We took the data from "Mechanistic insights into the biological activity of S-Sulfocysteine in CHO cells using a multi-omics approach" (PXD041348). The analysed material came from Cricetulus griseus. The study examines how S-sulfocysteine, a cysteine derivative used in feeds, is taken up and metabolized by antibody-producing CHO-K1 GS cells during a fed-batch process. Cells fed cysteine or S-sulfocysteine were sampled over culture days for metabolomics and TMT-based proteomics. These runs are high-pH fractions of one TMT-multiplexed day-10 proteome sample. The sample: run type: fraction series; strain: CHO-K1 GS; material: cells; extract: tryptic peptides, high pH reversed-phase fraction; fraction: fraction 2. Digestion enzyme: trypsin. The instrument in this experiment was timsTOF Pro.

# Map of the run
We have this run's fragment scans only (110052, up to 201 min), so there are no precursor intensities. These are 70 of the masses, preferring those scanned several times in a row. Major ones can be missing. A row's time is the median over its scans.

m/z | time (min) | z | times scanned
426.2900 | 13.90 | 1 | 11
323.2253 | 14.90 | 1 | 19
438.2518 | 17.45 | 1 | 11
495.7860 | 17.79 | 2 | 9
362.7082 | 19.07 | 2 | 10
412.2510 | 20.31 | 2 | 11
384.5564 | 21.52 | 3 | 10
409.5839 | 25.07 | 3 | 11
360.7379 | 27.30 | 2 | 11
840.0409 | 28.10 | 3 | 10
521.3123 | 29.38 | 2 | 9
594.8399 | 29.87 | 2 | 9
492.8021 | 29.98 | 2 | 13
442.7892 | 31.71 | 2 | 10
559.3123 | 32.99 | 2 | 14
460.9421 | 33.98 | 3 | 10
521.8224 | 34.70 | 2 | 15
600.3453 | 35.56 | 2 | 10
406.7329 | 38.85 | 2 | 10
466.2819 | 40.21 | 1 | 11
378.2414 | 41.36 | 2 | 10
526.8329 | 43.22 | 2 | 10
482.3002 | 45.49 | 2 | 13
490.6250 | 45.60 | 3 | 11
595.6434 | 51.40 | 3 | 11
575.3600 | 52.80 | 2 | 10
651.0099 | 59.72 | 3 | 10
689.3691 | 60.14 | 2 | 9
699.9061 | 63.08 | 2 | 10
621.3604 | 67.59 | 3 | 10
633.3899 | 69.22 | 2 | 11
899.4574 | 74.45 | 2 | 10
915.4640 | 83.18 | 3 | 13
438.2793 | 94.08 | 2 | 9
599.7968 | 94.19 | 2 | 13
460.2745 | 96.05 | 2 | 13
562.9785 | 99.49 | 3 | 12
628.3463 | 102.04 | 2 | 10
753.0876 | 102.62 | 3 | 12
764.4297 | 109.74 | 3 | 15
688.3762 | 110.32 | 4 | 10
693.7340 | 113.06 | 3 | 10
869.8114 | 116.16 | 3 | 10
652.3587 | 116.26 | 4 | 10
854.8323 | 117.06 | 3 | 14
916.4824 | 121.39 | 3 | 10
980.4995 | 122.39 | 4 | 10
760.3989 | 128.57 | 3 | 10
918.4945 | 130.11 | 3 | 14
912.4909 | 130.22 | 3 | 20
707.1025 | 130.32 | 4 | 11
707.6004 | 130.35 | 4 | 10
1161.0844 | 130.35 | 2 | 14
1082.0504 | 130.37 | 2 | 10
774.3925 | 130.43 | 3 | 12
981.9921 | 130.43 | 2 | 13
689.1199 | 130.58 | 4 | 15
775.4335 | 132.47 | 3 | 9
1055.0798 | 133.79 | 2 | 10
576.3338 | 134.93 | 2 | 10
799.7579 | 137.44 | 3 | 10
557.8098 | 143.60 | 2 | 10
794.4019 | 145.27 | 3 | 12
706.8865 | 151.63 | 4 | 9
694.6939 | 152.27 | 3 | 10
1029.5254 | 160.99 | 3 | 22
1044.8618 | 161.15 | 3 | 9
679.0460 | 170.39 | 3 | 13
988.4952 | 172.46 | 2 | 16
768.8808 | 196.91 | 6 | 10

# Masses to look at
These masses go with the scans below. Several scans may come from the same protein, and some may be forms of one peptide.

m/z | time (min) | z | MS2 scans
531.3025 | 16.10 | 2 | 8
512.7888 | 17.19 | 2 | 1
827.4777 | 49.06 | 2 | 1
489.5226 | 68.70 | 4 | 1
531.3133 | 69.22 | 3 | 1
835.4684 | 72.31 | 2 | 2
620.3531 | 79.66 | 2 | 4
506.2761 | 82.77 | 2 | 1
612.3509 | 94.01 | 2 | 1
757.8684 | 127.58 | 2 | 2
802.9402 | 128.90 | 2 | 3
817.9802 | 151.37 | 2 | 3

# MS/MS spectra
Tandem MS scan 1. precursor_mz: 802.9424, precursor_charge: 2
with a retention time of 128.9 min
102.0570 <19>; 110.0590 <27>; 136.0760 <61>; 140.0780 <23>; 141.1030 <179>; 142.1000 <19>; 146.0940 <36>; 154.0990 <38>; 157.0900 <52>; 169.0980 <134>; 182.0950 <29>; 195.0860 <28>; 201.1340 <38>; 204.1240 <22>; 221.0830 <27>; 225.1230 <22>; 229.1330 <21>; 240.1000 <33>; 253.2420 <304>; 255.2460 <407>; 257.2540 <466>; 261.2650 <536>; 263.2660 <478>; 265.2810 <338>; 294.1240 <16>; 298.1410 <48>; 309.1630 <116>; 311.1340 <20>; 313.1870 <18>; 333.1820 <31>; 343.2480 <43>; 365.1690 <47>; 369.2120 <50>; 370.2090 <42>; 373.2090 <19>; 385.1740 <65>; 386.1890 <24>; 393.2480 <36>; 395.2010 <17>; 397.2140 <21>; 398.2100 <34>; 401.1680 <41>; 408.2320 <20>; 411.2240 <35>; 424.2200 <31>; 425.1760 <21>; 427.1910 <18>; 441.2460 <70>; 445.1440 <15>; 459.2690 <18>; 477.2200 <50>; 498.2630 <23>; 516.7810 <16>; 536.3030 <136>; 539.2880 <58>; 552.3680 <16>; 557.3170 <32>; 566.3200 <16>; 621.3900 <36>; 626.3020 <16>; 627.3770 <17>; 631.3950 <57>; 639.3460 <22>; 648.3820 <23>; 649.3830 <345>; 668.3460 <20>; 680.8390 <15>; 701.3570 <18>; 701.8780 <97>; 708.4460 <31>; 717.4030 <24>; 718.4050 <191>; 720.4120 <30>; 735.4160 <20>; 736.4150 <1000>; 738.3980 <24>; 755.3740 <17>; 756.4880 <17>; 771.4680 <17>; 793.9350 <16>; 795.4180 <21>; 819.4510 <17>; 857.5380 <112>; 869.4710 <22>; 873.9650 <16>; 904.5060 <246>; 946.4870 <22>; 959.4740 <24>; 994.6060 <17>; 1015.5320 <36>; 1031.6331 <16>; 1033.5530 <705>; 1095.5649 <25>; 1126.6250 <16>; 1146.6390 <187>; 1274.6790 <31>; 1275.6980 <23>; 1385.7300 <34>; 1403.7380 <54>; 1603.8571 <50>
Matches:
1. (+304.21)-SGSISPAELQQAL (99%)
Fragment assignments: PAE internal (298.1410) | y3-H2O+ (313.1870) | ISPA internal (369.2120) | LQQ internal (370.2090) | SPAE internal (385.1740) | PAEL internal (411.2240) | y4-H2O+ (441.2460) | b3+ (536.3030) | a4+ (621.3900) | b4+ (649.3830) | b5-H2O+ (718.4050) | b5+ (736.4150) | precursor-H2O++ (793.9350) | y8+ (869.4710) | b7+ (904.5060) | b8-H2O+ (1015.5320) | b8+ (1033.5530) | b9+ (1146.6390) | b10+ (1274.6790) | b11-NH3+ (1385.7300)

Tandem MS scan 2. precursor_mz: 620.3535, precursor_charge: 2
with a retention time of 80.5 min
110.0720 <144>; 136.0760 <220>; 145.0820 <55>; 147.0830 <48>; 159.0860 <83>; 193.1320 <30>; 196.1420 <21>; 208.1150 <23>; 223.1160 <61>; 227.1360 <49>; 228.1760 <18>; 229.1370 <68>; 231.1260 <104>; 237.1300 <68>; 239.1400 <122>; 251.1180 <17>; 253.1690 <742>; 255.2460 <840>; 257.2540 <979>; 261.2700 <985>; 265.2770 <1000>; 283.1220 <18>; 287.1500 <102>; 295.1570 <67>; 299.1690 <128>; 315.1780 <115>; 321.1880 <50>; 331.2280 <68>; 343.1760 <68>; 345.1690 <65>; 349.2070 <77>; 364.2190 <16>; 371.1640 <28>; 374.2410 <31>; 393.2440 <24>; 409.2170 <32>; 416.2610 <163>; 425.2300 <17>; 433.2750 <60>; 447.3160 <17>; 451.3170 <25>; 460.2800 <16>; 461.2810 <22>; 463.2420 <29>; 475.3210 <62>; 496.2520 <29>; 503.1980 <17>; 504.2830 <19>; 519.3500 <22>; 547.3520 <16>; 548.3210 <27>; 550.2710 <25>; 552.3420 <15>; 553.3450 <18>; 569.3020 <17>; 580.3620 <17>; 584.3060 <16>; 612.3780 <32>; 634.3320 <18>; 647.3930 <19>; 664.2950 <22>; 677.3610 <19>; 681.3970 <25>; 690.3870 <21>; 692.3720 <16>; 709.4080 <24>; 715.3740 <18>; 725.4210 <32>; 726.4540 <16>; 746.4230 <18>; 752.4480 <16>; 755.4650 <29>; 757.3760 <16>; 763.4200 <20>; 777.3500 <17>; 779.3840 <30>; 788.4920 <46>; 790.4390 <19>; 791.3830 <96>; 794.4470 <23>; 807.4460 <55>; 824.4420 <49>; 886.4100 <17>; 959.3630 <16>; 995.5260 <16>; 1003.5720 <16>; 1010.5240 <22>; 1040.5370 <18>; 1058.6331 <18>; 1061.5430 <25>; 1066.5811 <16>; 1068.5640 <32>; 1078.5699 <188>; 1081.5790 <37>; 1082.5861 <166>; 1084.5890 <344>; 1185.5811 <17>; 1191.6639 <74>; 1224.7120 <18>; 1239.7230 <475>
Matches:
1. (+304.21)-QYLDQIR (70%)
2. something unlisted (30%)
Fragment assignments: imm. Y (136.0760) | y3+ (416.2610) | b1+ (433.2750) | b3+ (709.4080) | y6+ (807.4460) | b4+ (824.4420)

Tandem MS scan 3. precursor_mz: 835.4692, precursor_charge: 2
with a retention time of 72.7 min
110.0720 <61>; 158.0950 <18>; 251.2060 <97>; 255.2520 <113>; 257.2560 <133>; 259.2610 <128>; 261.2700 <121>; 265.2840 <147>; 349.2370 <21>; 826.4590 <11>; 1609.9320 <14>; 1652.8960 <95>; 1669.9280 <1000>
Matches:
1. (+304.21)-ELQNTAANLHVR (60%)
2. something unlisted (40%)
Fragment assignments: imm. H (110.0720) | y1-NH3+ (158.0950) | precursor-H2O++ (826.4590) | precursor+ (1669.9280)

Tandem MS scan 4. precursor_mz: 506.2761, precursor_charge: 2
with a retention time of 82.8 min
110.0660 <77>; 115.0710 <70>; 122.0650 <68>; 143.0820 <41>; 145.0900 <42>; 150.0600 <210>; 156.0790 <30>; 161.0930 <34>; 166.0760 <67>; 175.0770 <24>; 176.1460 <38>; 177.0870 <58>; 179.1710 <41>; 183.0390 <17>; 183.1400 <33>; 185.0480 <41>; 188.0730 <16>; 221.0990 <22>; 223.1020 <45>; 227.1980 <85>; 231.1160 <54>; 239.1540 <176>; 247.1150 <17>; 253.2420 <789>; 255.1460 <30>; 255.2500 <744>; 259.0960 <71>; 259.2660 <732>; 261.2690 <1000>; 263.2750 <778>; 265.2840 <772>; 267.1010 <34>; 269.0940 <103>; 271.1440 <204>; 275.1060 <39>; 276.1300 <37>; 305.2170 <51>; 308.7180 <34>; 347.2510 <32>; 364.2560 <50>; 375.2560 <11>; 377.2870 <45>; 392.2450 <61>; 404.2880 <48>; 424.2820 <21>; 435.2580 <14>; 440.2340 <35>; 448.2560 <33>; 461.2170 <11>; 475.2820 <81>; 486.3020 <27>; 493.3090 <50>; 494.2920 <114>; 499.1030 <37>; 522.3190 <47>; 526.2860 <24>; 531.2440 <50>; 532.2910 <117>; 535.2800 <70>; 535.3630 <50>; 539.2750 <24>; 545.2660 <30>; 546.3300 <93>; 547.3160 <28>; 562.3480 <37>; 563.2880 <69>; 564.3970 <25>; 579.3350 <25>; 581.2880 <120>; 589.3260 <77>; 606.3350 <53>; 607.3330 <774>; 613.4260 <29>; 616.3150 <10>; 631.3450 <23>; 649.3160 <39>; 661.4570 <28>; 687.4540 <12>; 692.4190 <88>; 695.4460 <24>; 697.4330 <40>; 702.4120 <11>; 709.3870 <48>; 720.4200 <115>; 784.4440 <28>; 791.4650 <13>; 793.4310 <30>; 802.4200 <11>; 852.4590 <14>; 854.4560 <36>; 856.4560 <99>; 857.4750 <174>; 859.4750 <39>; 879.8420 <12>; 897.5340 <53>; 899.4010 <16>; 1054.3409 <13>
Matches:
1. (+304.21)-SGTGIAAM (65%)
2. something unlisted (35%)
Fragment assignments: y1+ (150.0600) | y2+ (221.0990) | intact tag (305.2170) | a1+ (364.2560) | b1+ (392.2450) | a3+ (522.3190) | y6-H2O+ (545.2660) | y6+ (563.2880) | b4-H2O+ (589.3260) | b4+ (607.3330) | b5-H2O+ (702.4120) | b5+ (720.4200) | b6+ (791.4650)

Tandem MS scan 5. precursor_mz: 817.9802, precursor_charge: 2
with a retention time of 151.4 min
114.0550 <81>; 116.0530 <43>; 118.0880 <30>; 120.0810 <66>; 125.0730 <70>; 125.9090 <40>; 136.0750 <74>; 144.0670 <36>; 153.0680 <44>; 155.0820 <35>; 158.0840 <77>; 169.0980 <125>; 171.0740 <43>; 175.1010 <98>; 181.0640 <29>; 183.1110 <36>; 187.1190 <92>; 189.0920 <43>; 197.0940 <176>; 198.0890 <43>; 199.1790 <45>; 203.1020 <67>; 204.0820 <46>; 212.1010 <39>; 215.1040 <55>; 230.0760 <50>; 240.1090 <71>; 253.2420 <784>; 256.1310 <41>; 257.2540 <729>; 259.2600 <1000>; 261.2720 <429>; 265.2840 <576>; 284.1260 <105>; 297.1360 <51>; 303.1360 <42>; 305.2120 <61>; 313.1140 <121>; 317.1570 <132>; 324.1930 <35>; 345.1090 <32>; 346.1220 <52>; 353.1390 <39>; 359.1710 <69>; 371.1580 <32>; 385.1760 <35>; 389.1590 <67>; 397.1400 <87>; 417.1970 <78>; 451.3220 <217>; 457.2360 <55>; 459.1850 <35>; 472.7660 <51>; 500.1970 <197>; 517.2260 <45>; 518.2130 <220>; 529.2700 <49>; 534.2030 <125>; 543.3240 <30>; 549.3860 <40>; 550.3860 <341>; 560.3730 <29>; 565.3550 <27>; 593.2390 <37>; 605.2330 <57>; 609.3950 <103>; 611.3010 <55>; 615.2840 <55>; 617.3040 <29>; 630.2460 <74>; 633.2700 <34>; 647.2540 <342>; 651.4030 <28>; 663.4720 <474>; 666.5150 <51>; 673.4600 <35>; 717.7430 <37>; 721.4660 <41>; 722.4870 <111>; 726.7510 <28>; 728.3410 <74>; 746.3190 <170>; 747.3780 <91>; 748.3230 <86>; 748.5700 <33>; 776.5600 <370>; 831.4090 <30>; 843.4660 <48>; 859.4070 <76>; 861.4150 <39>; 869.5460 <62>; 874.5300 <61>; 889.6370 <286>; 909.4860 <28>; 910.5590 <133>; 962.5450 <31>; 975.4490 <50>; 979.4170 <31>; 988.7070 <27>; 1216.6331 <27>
Matches:
1. (+42.01)-ATSSEEVLLIVK(+304.21) (99%)
Fragment assignments: b1+ (114.0550) | b2-H2O+ (197.0940) | b2+ (215.1040) | b3-H2O+ (284.1260) | intact tag (305.2120) | SEE internal (346.1220) | b4-H2O+ (371.1580) | b4+ (389.1590) | y1+ (451.3220) | b5-H2O+ (500.1970) | b5+ (518.2130) | y2+ (550.3860) | b6+ (647.2540) | y3+ (663.4720) | b7+ (746.3190) | y4+ (776.5600) | a8+ (831.4090) | b8+ (859.4070) | y5+ (889.6370) | y6+ (988.7070)

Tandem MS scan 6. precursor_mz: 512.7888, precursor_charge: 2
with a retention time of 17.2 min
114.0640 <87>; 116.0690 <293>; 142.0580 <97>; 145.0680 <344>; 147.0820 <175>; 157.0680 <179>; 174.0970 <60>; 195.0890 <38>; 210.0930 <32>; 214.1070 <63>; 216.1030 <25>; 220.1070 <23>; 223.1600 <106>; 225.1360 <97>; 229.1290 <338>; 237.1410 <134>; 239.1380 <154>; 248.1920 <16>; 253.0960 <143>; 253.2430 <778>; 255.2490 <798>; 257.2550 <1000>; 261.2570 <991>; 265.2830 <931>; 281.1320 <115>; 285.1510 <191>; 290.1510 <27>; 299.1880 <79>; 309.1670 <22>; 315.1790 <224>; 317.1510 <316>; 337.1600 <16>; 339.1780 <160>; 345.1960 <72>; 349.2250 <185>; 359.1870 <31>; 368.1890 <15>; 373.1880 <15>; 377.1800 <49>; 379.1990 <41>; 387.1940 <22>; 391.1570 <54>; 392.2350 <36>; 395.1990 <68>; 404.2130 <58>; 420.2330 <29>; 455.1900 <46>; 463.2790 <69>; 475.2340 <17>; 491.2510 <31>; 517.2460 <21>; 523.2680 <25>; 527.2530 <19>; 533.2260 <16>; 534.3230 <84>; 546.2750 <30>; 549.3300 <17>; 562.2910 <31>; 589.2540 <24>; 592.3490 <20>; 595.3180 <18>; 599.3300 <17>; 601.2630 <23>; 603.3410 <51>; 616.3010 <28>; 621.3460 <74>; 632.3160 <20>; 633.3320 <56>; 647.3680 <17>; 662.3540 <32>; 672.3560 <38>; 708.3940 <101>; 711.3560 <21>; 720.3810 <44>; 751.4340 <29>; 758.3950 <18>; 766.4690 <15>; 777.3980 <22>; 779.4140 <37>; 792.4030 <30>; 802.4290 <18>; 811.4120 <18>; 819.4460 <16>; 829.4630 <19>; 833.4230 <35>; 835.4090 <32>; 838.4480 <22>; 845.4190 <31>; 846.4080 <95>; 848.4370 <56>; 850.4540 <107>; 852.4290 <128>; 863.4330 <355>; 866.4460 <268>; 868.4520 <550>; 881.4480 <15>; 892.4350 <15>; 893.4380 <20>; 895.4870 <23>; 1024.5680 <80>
Matches:
1. (+304.21)-SAASSAAR (90%)
Fragment assignments: y2-NH3+ (229.1290) | y4-NH3+ (387.1940) | b2+ (463.2790) | y5+ (491.2510) | b3+ (534.3230) | y6+ (562.2910) | b4-H2O+ (603.3410) | y7-NH3+ (616.3010) | b4+ (621.3460) | y7+ (633.3320) | b5+ (708.3940) | b6+ (779.4140) | b7+ (850.4540) | precursor+ (1024.5680)

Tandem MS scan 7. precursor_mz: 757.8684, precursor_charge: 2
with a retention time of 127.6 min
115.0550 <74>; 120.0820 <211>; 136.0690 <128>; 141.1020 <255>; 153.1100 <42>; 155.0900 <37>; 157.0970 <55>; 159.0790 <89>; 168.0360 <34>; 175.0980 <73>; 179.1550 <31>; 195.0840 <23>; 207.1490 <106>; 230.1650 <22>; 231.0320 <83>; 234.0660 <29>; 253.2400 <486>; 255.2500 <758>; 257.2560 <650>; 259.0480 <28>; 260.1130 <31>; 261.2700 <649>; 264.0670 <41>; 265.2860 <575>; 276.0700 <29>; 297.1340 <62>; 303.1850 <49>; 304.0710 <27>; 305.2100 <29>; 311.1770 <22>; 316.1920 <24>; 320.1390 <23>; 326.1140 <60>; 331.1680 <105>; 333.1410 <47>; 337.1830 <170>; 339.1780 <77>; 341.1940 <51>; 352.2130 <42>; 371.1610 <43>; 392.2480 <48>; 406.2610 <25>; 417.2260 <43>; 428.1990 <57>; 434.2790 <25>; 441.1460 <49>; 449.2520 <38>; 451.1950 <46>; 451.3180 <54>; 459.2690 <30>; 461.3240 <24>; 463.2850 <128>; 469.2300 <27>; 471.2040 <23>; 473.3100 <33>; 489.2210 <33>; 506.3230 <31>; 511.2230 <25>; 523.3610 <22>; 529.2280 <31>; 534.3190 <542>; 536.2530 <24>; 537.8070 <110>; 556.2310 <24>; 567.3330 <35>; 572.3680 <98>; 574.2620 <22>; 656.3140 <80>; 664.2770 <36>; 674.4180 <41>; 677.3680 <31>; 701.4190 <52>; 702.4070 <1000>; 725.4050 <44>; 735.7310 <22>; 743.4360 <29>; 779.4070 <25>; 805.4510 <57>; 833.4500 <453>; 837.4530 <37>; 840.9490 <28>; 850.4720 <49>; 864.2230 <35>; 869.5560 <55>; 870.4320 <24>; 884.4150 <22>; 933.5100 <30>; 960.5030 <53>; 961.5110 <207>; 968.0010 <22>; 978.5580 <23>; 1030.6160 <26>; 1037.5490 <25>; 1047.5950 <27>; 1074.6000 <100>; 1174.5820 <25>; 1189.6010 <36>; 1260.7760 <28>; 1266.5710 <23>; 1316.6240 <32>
Matches:
1. (+304.21)-SAAPAMQLDC(+57.02)F (99%)
Fragment assignments: imm. F (120.0820) | y2+ (326.1140) | b1+ (392.2480) | PAMQ internal (428.1990) | y3+ (441.1460) | b2+ (463.2850) | a3+ (506.3230) | b3+ (534.3190) | y5-H2O+ (664.2770) | a5+ (674.4180) | b5+ (702.4070) | a6+ (805.4510) | b6+ (833.4500) | a7+ (933.5100) | b7+ (961.5110) | b8+ (1074.6000) | b9+ (1189.6010)

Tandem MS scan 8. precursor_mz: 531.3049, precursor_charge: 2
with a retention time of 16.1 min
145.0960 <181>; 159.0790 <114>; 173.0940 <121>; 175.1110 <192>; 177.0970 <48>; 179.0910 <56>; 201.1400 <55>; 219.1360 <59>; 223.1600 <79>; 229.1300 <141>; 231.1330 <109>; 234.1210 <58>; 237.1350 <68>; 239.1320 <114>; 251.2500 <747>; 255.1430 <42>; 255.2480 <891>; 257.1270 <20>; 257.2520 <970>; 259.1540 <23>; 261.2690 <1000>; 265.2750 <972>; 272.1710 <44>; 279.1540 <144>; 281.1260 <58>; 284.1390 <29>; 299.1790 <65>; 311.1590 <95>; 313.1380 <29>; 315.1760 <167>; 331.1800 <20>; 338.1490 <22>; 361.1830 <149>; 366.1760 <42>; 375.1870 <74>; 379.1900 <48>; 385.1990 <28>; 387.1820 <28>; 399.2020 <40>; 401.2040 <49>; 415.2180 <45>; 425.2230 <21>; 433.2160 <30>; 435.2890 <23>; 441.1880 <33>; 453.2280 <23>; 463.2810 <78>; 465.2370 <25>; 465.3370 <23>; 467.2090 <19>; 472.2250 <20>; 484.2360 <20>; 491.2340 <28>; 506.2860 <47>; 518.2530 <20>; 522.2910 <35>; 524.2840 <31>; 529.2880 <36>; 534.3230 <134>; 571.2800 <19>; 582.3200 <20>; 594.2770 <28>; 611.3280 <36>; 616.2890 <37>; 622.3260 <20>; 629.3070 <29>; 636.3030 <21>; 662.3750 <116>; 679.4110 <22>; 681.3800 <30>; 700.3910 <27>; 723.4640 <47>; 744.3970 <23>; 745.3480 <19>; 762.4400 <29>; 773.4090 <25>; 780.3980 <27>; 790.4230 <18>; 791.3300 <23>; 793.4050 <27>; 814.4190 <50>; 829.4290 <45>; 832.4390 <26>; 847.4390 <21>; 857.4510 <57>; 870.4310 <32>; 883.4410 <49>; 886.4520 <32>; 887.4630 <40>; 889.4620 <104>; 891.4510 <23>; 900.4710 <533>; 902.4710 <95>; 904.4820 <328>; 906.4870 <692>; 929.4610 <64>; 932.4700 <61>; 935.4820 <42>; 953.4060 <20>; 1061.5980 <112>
Matches:
1. (+304.21)-GTAQQPR (90%)
Fragment assignments: y2-NH3+ (255.1430) | y2+ (272.1710) | a2+ (435.2890) | b2+ (463.2810) | precursor-H2O++ (522.2910) | b3+ (534.3230) | b4+ (662.3750) | a5+ (762.4400) | b5-NH3+ (773.4090) | b5+ (790.4230) | precursor+ (1061.5980)

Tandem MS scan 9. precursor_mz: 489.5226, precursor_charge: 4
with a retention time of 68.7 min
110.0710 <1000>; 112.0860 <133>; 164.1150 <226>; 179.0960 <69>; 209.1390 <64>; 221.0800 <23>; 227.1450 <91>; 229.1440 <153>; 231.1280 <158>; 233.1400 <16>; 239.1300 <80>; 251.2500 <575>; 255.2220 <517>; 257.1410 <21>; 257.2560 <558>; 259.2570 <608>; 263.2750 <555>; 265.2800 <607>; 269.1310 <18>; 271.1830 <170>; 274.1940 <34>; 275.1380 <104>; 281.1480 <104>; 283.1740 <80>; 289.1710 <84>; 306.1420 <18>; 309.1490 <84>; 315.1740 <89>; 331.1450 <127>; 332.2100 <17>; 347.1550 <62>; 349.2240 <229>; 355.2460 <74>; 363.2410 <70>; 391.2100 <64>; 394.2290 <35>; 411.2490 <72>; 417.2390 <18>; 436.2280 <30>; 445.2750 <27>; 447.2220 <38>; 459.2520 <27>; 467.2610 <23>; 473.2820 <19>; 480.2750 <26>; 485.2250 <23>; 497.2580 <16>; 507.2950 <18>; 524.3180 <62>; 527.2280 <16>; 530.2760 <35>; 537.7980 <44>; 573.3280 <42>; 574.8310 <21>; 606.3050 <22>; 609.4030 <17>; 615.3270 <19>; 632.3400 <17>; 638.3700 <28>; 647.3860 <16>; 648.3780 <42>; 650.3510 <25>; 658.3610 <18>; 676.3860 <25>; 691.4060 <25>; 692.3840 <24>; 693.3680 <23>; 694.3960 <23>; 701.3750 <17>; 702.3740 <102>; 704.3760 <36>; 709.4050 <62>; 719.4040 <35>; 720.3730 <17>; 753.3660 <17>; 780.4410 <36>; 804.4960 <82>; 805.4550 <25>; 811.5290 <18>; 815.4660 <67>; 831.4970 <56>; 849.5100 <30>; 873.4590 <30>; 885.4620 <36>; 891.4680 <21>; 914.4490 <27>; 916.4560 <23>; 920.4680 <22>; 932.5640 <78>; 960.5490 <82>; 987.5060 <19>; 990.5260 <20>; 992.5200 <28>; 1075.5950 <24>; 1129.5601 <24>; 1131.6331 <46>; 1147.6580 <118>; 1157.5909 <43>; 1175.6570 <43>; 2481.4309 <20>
Matches:
1. (+304.21)-ERELQNTAANLHVR (99%)
Fragment assignments: imm. H (110.0710) | imm. R-NH3 (112.0860) | y3+ (411.2490) | y4-NH3+ (507.2950) | b6++ (537.7980) | b2-NH3+ (573.3280) | b8-NH3++ (615.3270) | y5+ (638.3700) | b9-H2O++ (650.3510) | a3+ (691.4060) | y6-NH3+ (692.3840) | b3-NH3+ (702.3740) | y6+ (709.4050) | b3+ (719.4040) | y7+ (780.4410) | b4-NH3+ (815.4660) | b5+ (960.5490) | b7+ (1175.6570)

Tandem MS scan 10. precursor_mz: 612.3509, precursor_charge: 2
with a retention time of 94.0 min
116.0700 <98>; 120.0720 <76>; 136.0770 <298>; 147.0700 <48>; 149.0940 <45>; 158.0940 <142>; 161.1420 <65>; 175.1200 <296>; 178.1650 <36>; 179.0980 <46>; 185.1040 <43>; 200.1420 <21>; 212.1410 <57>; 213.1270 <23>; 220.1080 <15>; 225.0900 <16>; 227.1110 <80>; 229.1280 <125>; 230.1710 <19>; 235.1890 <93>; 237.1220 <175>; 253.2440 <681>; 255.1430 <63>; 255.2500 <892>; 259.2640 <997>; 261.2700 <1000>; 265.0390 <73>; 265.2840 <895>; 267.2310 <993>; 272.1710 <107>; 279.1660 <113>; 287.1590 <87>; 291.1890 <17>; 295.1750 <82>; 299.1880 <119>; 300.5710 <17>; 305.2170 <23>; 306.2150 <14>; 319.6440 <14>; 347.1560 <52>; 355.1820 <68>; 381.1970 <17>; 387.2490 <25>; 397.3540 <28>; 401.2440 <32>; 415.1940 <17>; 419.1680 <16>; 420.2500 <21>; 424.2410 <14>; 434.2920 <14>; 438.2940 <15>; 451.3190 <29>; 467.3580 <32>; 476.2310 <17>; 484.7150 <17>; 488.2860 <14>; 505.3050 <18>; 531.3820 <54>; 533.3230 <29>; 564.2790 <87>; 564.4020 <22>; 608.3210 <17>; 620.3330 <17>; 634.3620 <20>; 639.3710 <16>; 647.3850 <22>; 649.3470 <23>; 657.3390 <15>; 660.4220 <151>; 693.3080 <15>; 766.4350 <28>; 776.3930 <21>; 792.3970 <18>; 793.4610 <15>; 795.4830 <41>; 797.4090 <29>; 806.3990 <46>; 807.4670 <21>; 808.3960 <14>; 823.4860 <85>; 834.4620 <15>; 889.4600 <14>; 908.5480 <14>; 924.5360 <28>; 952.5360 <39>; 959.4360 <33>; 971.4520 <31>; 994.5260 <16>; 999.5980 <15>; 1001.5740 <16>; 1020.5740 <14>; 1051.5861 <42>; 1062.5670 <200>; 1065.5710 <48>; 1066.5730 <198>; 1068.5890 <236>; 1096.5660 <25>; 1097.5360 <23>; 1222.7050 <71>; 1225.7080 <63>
Matches:
1. (+304.21)-LLEYEPR (90%)
Fragment assignments: imm. Y (136.0770) | y1-NH3+ (158.0940) | y1+ (175.1200) | y2-NH3+ (255.1430) | y2+ (272.1710) | b2+ (531.3820) | y4+ (564.2790) | b3+ (660.4220) | y5+ (693.3080) | y6+ (806.3990) | b4+ (823.4860) | a5+ (924.5360) | b5+ (952.5360)

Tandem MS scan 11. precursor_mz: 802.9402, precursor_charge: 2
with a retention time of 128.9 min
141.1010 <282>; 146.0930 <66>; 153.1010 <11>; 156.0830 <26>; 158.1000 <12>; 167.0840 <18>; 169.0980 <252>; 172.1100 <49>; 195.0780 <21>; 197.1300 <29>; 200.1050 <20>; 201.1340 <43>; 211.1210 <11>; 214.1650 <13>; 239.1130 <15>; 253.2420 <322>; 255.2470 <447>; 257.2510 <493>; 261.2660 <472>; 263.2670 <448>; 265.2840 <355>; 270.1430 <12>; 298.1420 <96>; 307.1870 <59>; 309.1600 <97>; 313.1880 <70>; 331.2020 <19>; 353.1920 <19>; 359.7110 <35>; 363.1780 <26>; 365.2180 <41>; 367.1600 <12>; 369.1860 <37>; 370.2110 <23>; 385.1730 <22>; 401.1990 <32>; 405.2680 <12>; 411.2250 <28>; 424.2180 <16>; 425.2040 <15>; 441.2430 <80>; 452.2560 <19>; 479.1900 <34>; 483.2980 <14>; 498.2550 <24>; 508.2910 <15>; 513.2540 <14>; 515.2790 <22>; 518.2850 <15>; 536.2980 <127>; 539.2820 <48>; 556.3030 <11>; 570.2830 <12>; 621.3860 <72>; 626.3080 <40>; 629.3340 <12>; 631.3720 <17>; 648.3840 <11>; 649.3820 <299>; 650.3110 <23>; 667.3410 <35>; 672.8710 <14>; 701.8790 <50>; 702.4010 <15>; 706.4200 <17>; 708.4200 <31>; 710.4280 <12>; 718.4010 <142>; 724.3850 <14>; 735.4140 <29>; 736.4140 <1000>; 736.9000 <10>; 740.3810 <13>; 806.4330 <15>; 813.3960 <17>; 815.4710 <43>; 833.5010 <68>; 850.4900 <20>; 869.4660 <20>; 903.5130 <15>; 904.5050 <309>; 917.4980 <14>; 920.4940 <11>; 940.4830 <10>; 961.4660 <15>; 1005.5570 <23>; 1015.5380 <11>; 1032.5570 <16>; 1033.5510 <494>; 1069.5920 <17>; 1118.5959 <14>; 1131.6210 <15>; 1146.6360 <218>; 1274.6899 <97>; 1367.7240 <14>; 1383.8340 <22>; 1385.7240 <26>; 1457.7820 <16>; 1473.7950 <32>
The same precursor as scan 1 and at about the same time. Recurring here: that scan's b3+, b4+, b5+, b7+, b8+, b9+, b10+ and y8+.
Matches:
1. (+304.21)-SGSISPAELQQAL (99%)
Fragment assignments: PAE internal (298.1420) | y3-H2O+ (313.1880) | y3+ (331.2020) | LQQ internal (370.2110) | SPAE internal (385.1730) | PAEL internal (411.2250) | y4-H2O+ (441.2430) | b3-H2O+ (518.2850) | b3+ (536.2980) | PAELQ internal (539.2820) | a4+ (621.3860) | b4-H2O+ (631.3720) | b4+ (649.3820) | PAELQQ internal (667.3410) | a5+ (708.4200) | b5-H2O+ (718.4010) | b5+ (736.4140) | b6-H2O+ (815.4710) | y8+ (869.4660) | b7+ (904.5050) | a8+ (1005.5570) | b8-H2O+ (1015.5380) | b8+ (1033.5510) | y10+ (1069.5920) | b9+ (1146.6360) | b10+ (1274.6899) | b11-NH3+ (1385.7240) | b12+ (1473.7950)

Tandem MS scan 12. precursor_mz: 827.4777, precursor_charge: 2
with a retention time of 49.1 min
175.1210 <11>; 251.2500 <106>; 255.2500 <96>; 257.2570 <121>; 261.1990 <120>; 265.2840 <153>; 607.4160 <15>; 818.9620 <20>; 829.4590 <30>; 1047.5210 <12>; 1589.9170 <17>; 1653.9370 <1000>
Matches:
1. (+304.21)-QQEELDRK(+304.21) (60%)
2. something unlisted (40%)
Fragment assignments: y2+ (607.4160) | precursor-NH3++ (818.9620) | b6+ (1047.5210) | precursor+ (1653.9370)

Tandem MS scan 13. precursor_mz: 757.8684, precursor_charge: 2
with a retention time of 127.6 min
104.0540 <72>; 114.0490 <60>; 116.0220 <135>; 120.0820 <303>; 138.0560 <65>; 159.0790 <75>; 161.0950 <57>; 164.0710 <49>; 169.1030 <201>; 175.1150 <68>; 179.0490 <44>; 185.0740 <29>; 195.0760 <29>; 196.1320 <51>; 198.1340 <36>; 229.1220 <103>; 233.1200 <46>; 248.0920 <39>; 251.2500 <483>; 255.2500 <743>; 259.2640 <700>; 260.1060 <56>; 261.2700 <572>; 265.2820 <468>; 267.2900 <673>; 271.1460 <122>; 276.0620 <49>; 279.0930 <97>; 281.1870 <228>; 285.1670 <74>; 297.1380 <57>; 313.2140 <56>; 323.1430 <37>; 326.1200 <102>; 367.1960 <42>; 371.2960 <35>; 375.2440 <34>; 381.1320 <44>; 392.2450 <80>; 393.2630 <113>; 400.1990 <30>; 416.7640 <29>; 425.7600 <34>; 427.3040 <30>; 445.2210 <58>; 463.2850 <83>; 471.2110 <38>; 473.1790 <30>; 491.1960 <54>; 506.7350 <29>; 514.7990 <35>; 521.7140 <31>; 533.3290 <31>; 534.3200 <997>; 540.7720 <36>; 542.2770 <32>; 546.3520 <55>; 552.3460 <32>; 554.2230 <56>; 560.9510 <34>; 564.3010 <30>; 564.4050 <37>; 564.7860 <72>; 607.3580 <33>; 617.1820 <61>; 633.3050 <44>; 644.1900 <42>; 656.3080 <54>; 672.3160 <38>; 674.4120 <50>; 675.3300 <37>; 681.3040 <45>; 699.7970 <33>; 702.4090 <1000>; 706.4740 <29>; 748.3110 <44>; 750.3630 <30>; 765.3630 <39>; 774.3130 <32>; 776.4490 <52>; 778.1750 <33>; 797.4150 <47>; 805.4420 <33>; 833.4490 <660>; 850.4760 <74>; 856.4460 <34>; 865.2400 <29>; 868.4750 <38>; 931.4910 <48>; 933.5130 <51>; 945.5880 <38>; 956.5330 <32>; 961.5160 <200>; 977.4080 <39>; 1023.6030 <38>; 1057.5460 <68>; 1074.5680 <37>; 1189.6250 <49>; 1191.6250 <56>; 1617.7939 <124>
Same precursor as scan 7 and at about the same time. Recurring here: scan 7's b1+, b2+, b3+, b5+, b6+, b7+, b9+ and y2+.
Matches:
1. (+304.21)-SAAPAMQLDC(+57.02)F (98%)
Fragment assignments: imm. M (104.0540) | imm. F (120.0820) | y2+ (326.1200) | b1+ (392.2450) | b2+ (463.2850) | b3+ (534.3200) | y4+ (554.2230) | PAMQLD internal (656.3080) | a5+ (674.4120) | b5+ (702.4090) | b6+ (833.4490) | a7+ (933.5130) | b7+ (961.5160) | b8-NH3+ (1057.5460) | b9+ (1189.6250)

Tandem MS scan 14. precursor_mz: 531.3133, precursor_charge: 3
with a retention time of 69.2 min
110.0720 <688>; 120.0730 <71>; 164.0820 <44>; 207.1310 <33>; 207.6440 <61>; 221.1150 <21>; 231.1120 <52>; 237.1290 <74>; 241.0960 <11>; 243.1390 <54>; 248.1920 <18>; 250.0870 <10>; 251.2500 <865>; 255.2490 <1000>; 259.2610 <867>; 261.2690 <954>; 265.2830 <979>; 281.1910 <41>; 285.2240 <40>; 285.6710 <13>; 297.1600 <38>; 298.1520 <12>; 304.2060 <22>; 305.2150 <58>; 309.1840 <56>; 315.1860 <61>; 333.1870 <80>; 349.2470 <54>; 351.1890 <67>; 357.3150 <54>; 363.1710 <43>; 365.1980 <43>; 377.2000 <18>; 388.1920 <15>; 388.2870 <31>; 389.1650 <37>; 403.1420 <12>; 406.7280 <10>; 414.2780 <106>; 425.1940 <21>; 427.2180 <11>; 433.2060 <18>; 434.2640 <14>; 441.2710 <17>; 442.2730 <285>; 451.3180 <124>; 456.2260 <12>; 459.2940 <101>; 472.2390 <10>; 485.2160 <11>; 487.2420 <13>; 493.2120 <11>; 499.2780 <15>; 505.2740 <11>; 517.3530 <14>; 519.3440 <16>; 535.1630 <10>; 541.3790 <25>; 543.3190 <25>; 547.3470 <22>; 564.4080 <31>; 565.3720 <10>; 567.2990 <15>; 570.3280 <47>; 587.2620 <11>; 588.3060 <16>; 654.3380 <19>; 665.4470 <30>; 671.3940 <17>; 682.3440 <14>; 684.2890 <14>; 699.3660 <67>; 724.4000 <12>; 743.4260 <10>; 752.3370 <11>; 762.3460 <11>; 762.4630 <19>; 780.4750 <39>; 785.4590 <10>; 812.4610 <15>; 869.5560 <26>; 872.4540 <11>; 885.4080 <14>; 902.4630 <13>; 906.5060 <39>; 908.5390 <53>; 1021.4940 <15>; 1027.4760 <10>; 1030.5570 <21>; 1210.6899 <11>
Matches:
1. (+304.21)-HQELDTLK(+304.21) (99%)
Fragment assignments: imm. H (110.0720) | b2++ (285.6710) | intact tag (305.2150) | b4++ (406.7280) | a1+ (414.2780) | b1+ (442.2730) | y1+ (451.3180) | y2+ (564.4080) | b2+ (570.3280) | y3+ (665.4470) | b3-NH3+ (682.3440) | b3+ (699.3660) | y4-H2O+ (762.4630) | y4+ (780.4750) | b4+ (812.4610)

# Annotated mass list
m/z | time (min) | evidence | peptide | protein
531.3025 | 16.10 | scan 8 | (+304.21)-GTAQQPR | Atp6v0c
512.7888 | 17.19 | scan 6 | (+304.21)-SAASSAAR | Scamp2
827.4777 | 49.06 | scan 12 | (+304.21)-QQEELDRK(+304.21) (uncertain) | Scamp2, if the peptide is right
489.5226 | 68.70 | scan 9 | (+304.21)-ERELQNTAANLHVR | Scamp2
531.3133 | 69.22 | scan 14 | (+304.21)-HQELDTLK(+304.21) | Vps16
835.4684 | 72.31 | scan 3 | (+304.21)-ELQNTAANLHVR (uncertain) | Scamp2, if the peptide is right
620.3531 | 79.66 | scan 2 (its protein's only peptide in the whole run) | (+304.21)-QYLDQIR (uncertain) | FCH and double SH3 domains protein 1 (G3HYE0), if the peptide is right (rests on one peptide)
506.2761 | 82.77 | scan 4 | (+304.21)-SGTGIAAM (uncertain) | Atp6v0c, if the peptide is right
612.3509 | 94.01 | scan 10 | (+304.21)-LLEYEPR | Vps16
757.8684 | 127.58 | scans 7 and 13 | (+304.21)-SAAPAMQLDC(+57.02)F | Pef1
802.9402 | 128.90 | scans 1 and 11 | (+304.21)-SGSISPAELQQAL | Pef1
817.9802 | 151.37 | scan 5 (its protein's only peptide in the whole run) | (+42.01)-ATSSEEVLLIVK(+304.21) | General transcription factor IIH subunit 1 (A0A061IDM7) (rests on one peptide)

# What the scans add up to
- Scans 1, 7, 11 and 13: 2 peptides of Peflin (Pef1, A0A9J7FEH8). These scans cover residues 206-218 and 241-251 of its 292 residues.
- Scans 6 and 9: 2 peptides of Secretory carrier-associated membrane protein (Scamp2, A0A061I9E0). These scans cover residues 103-116 and 316-323 of its 329 residues. Scans 3 and 12 may belong here too.
- Scans 10 and 14: 2 peptides of Vacuolar protein sorting-associated protein 16 homolog (Vps16, G3H445). These scans cover residues 538-544 and 610-617 of its 839 residues.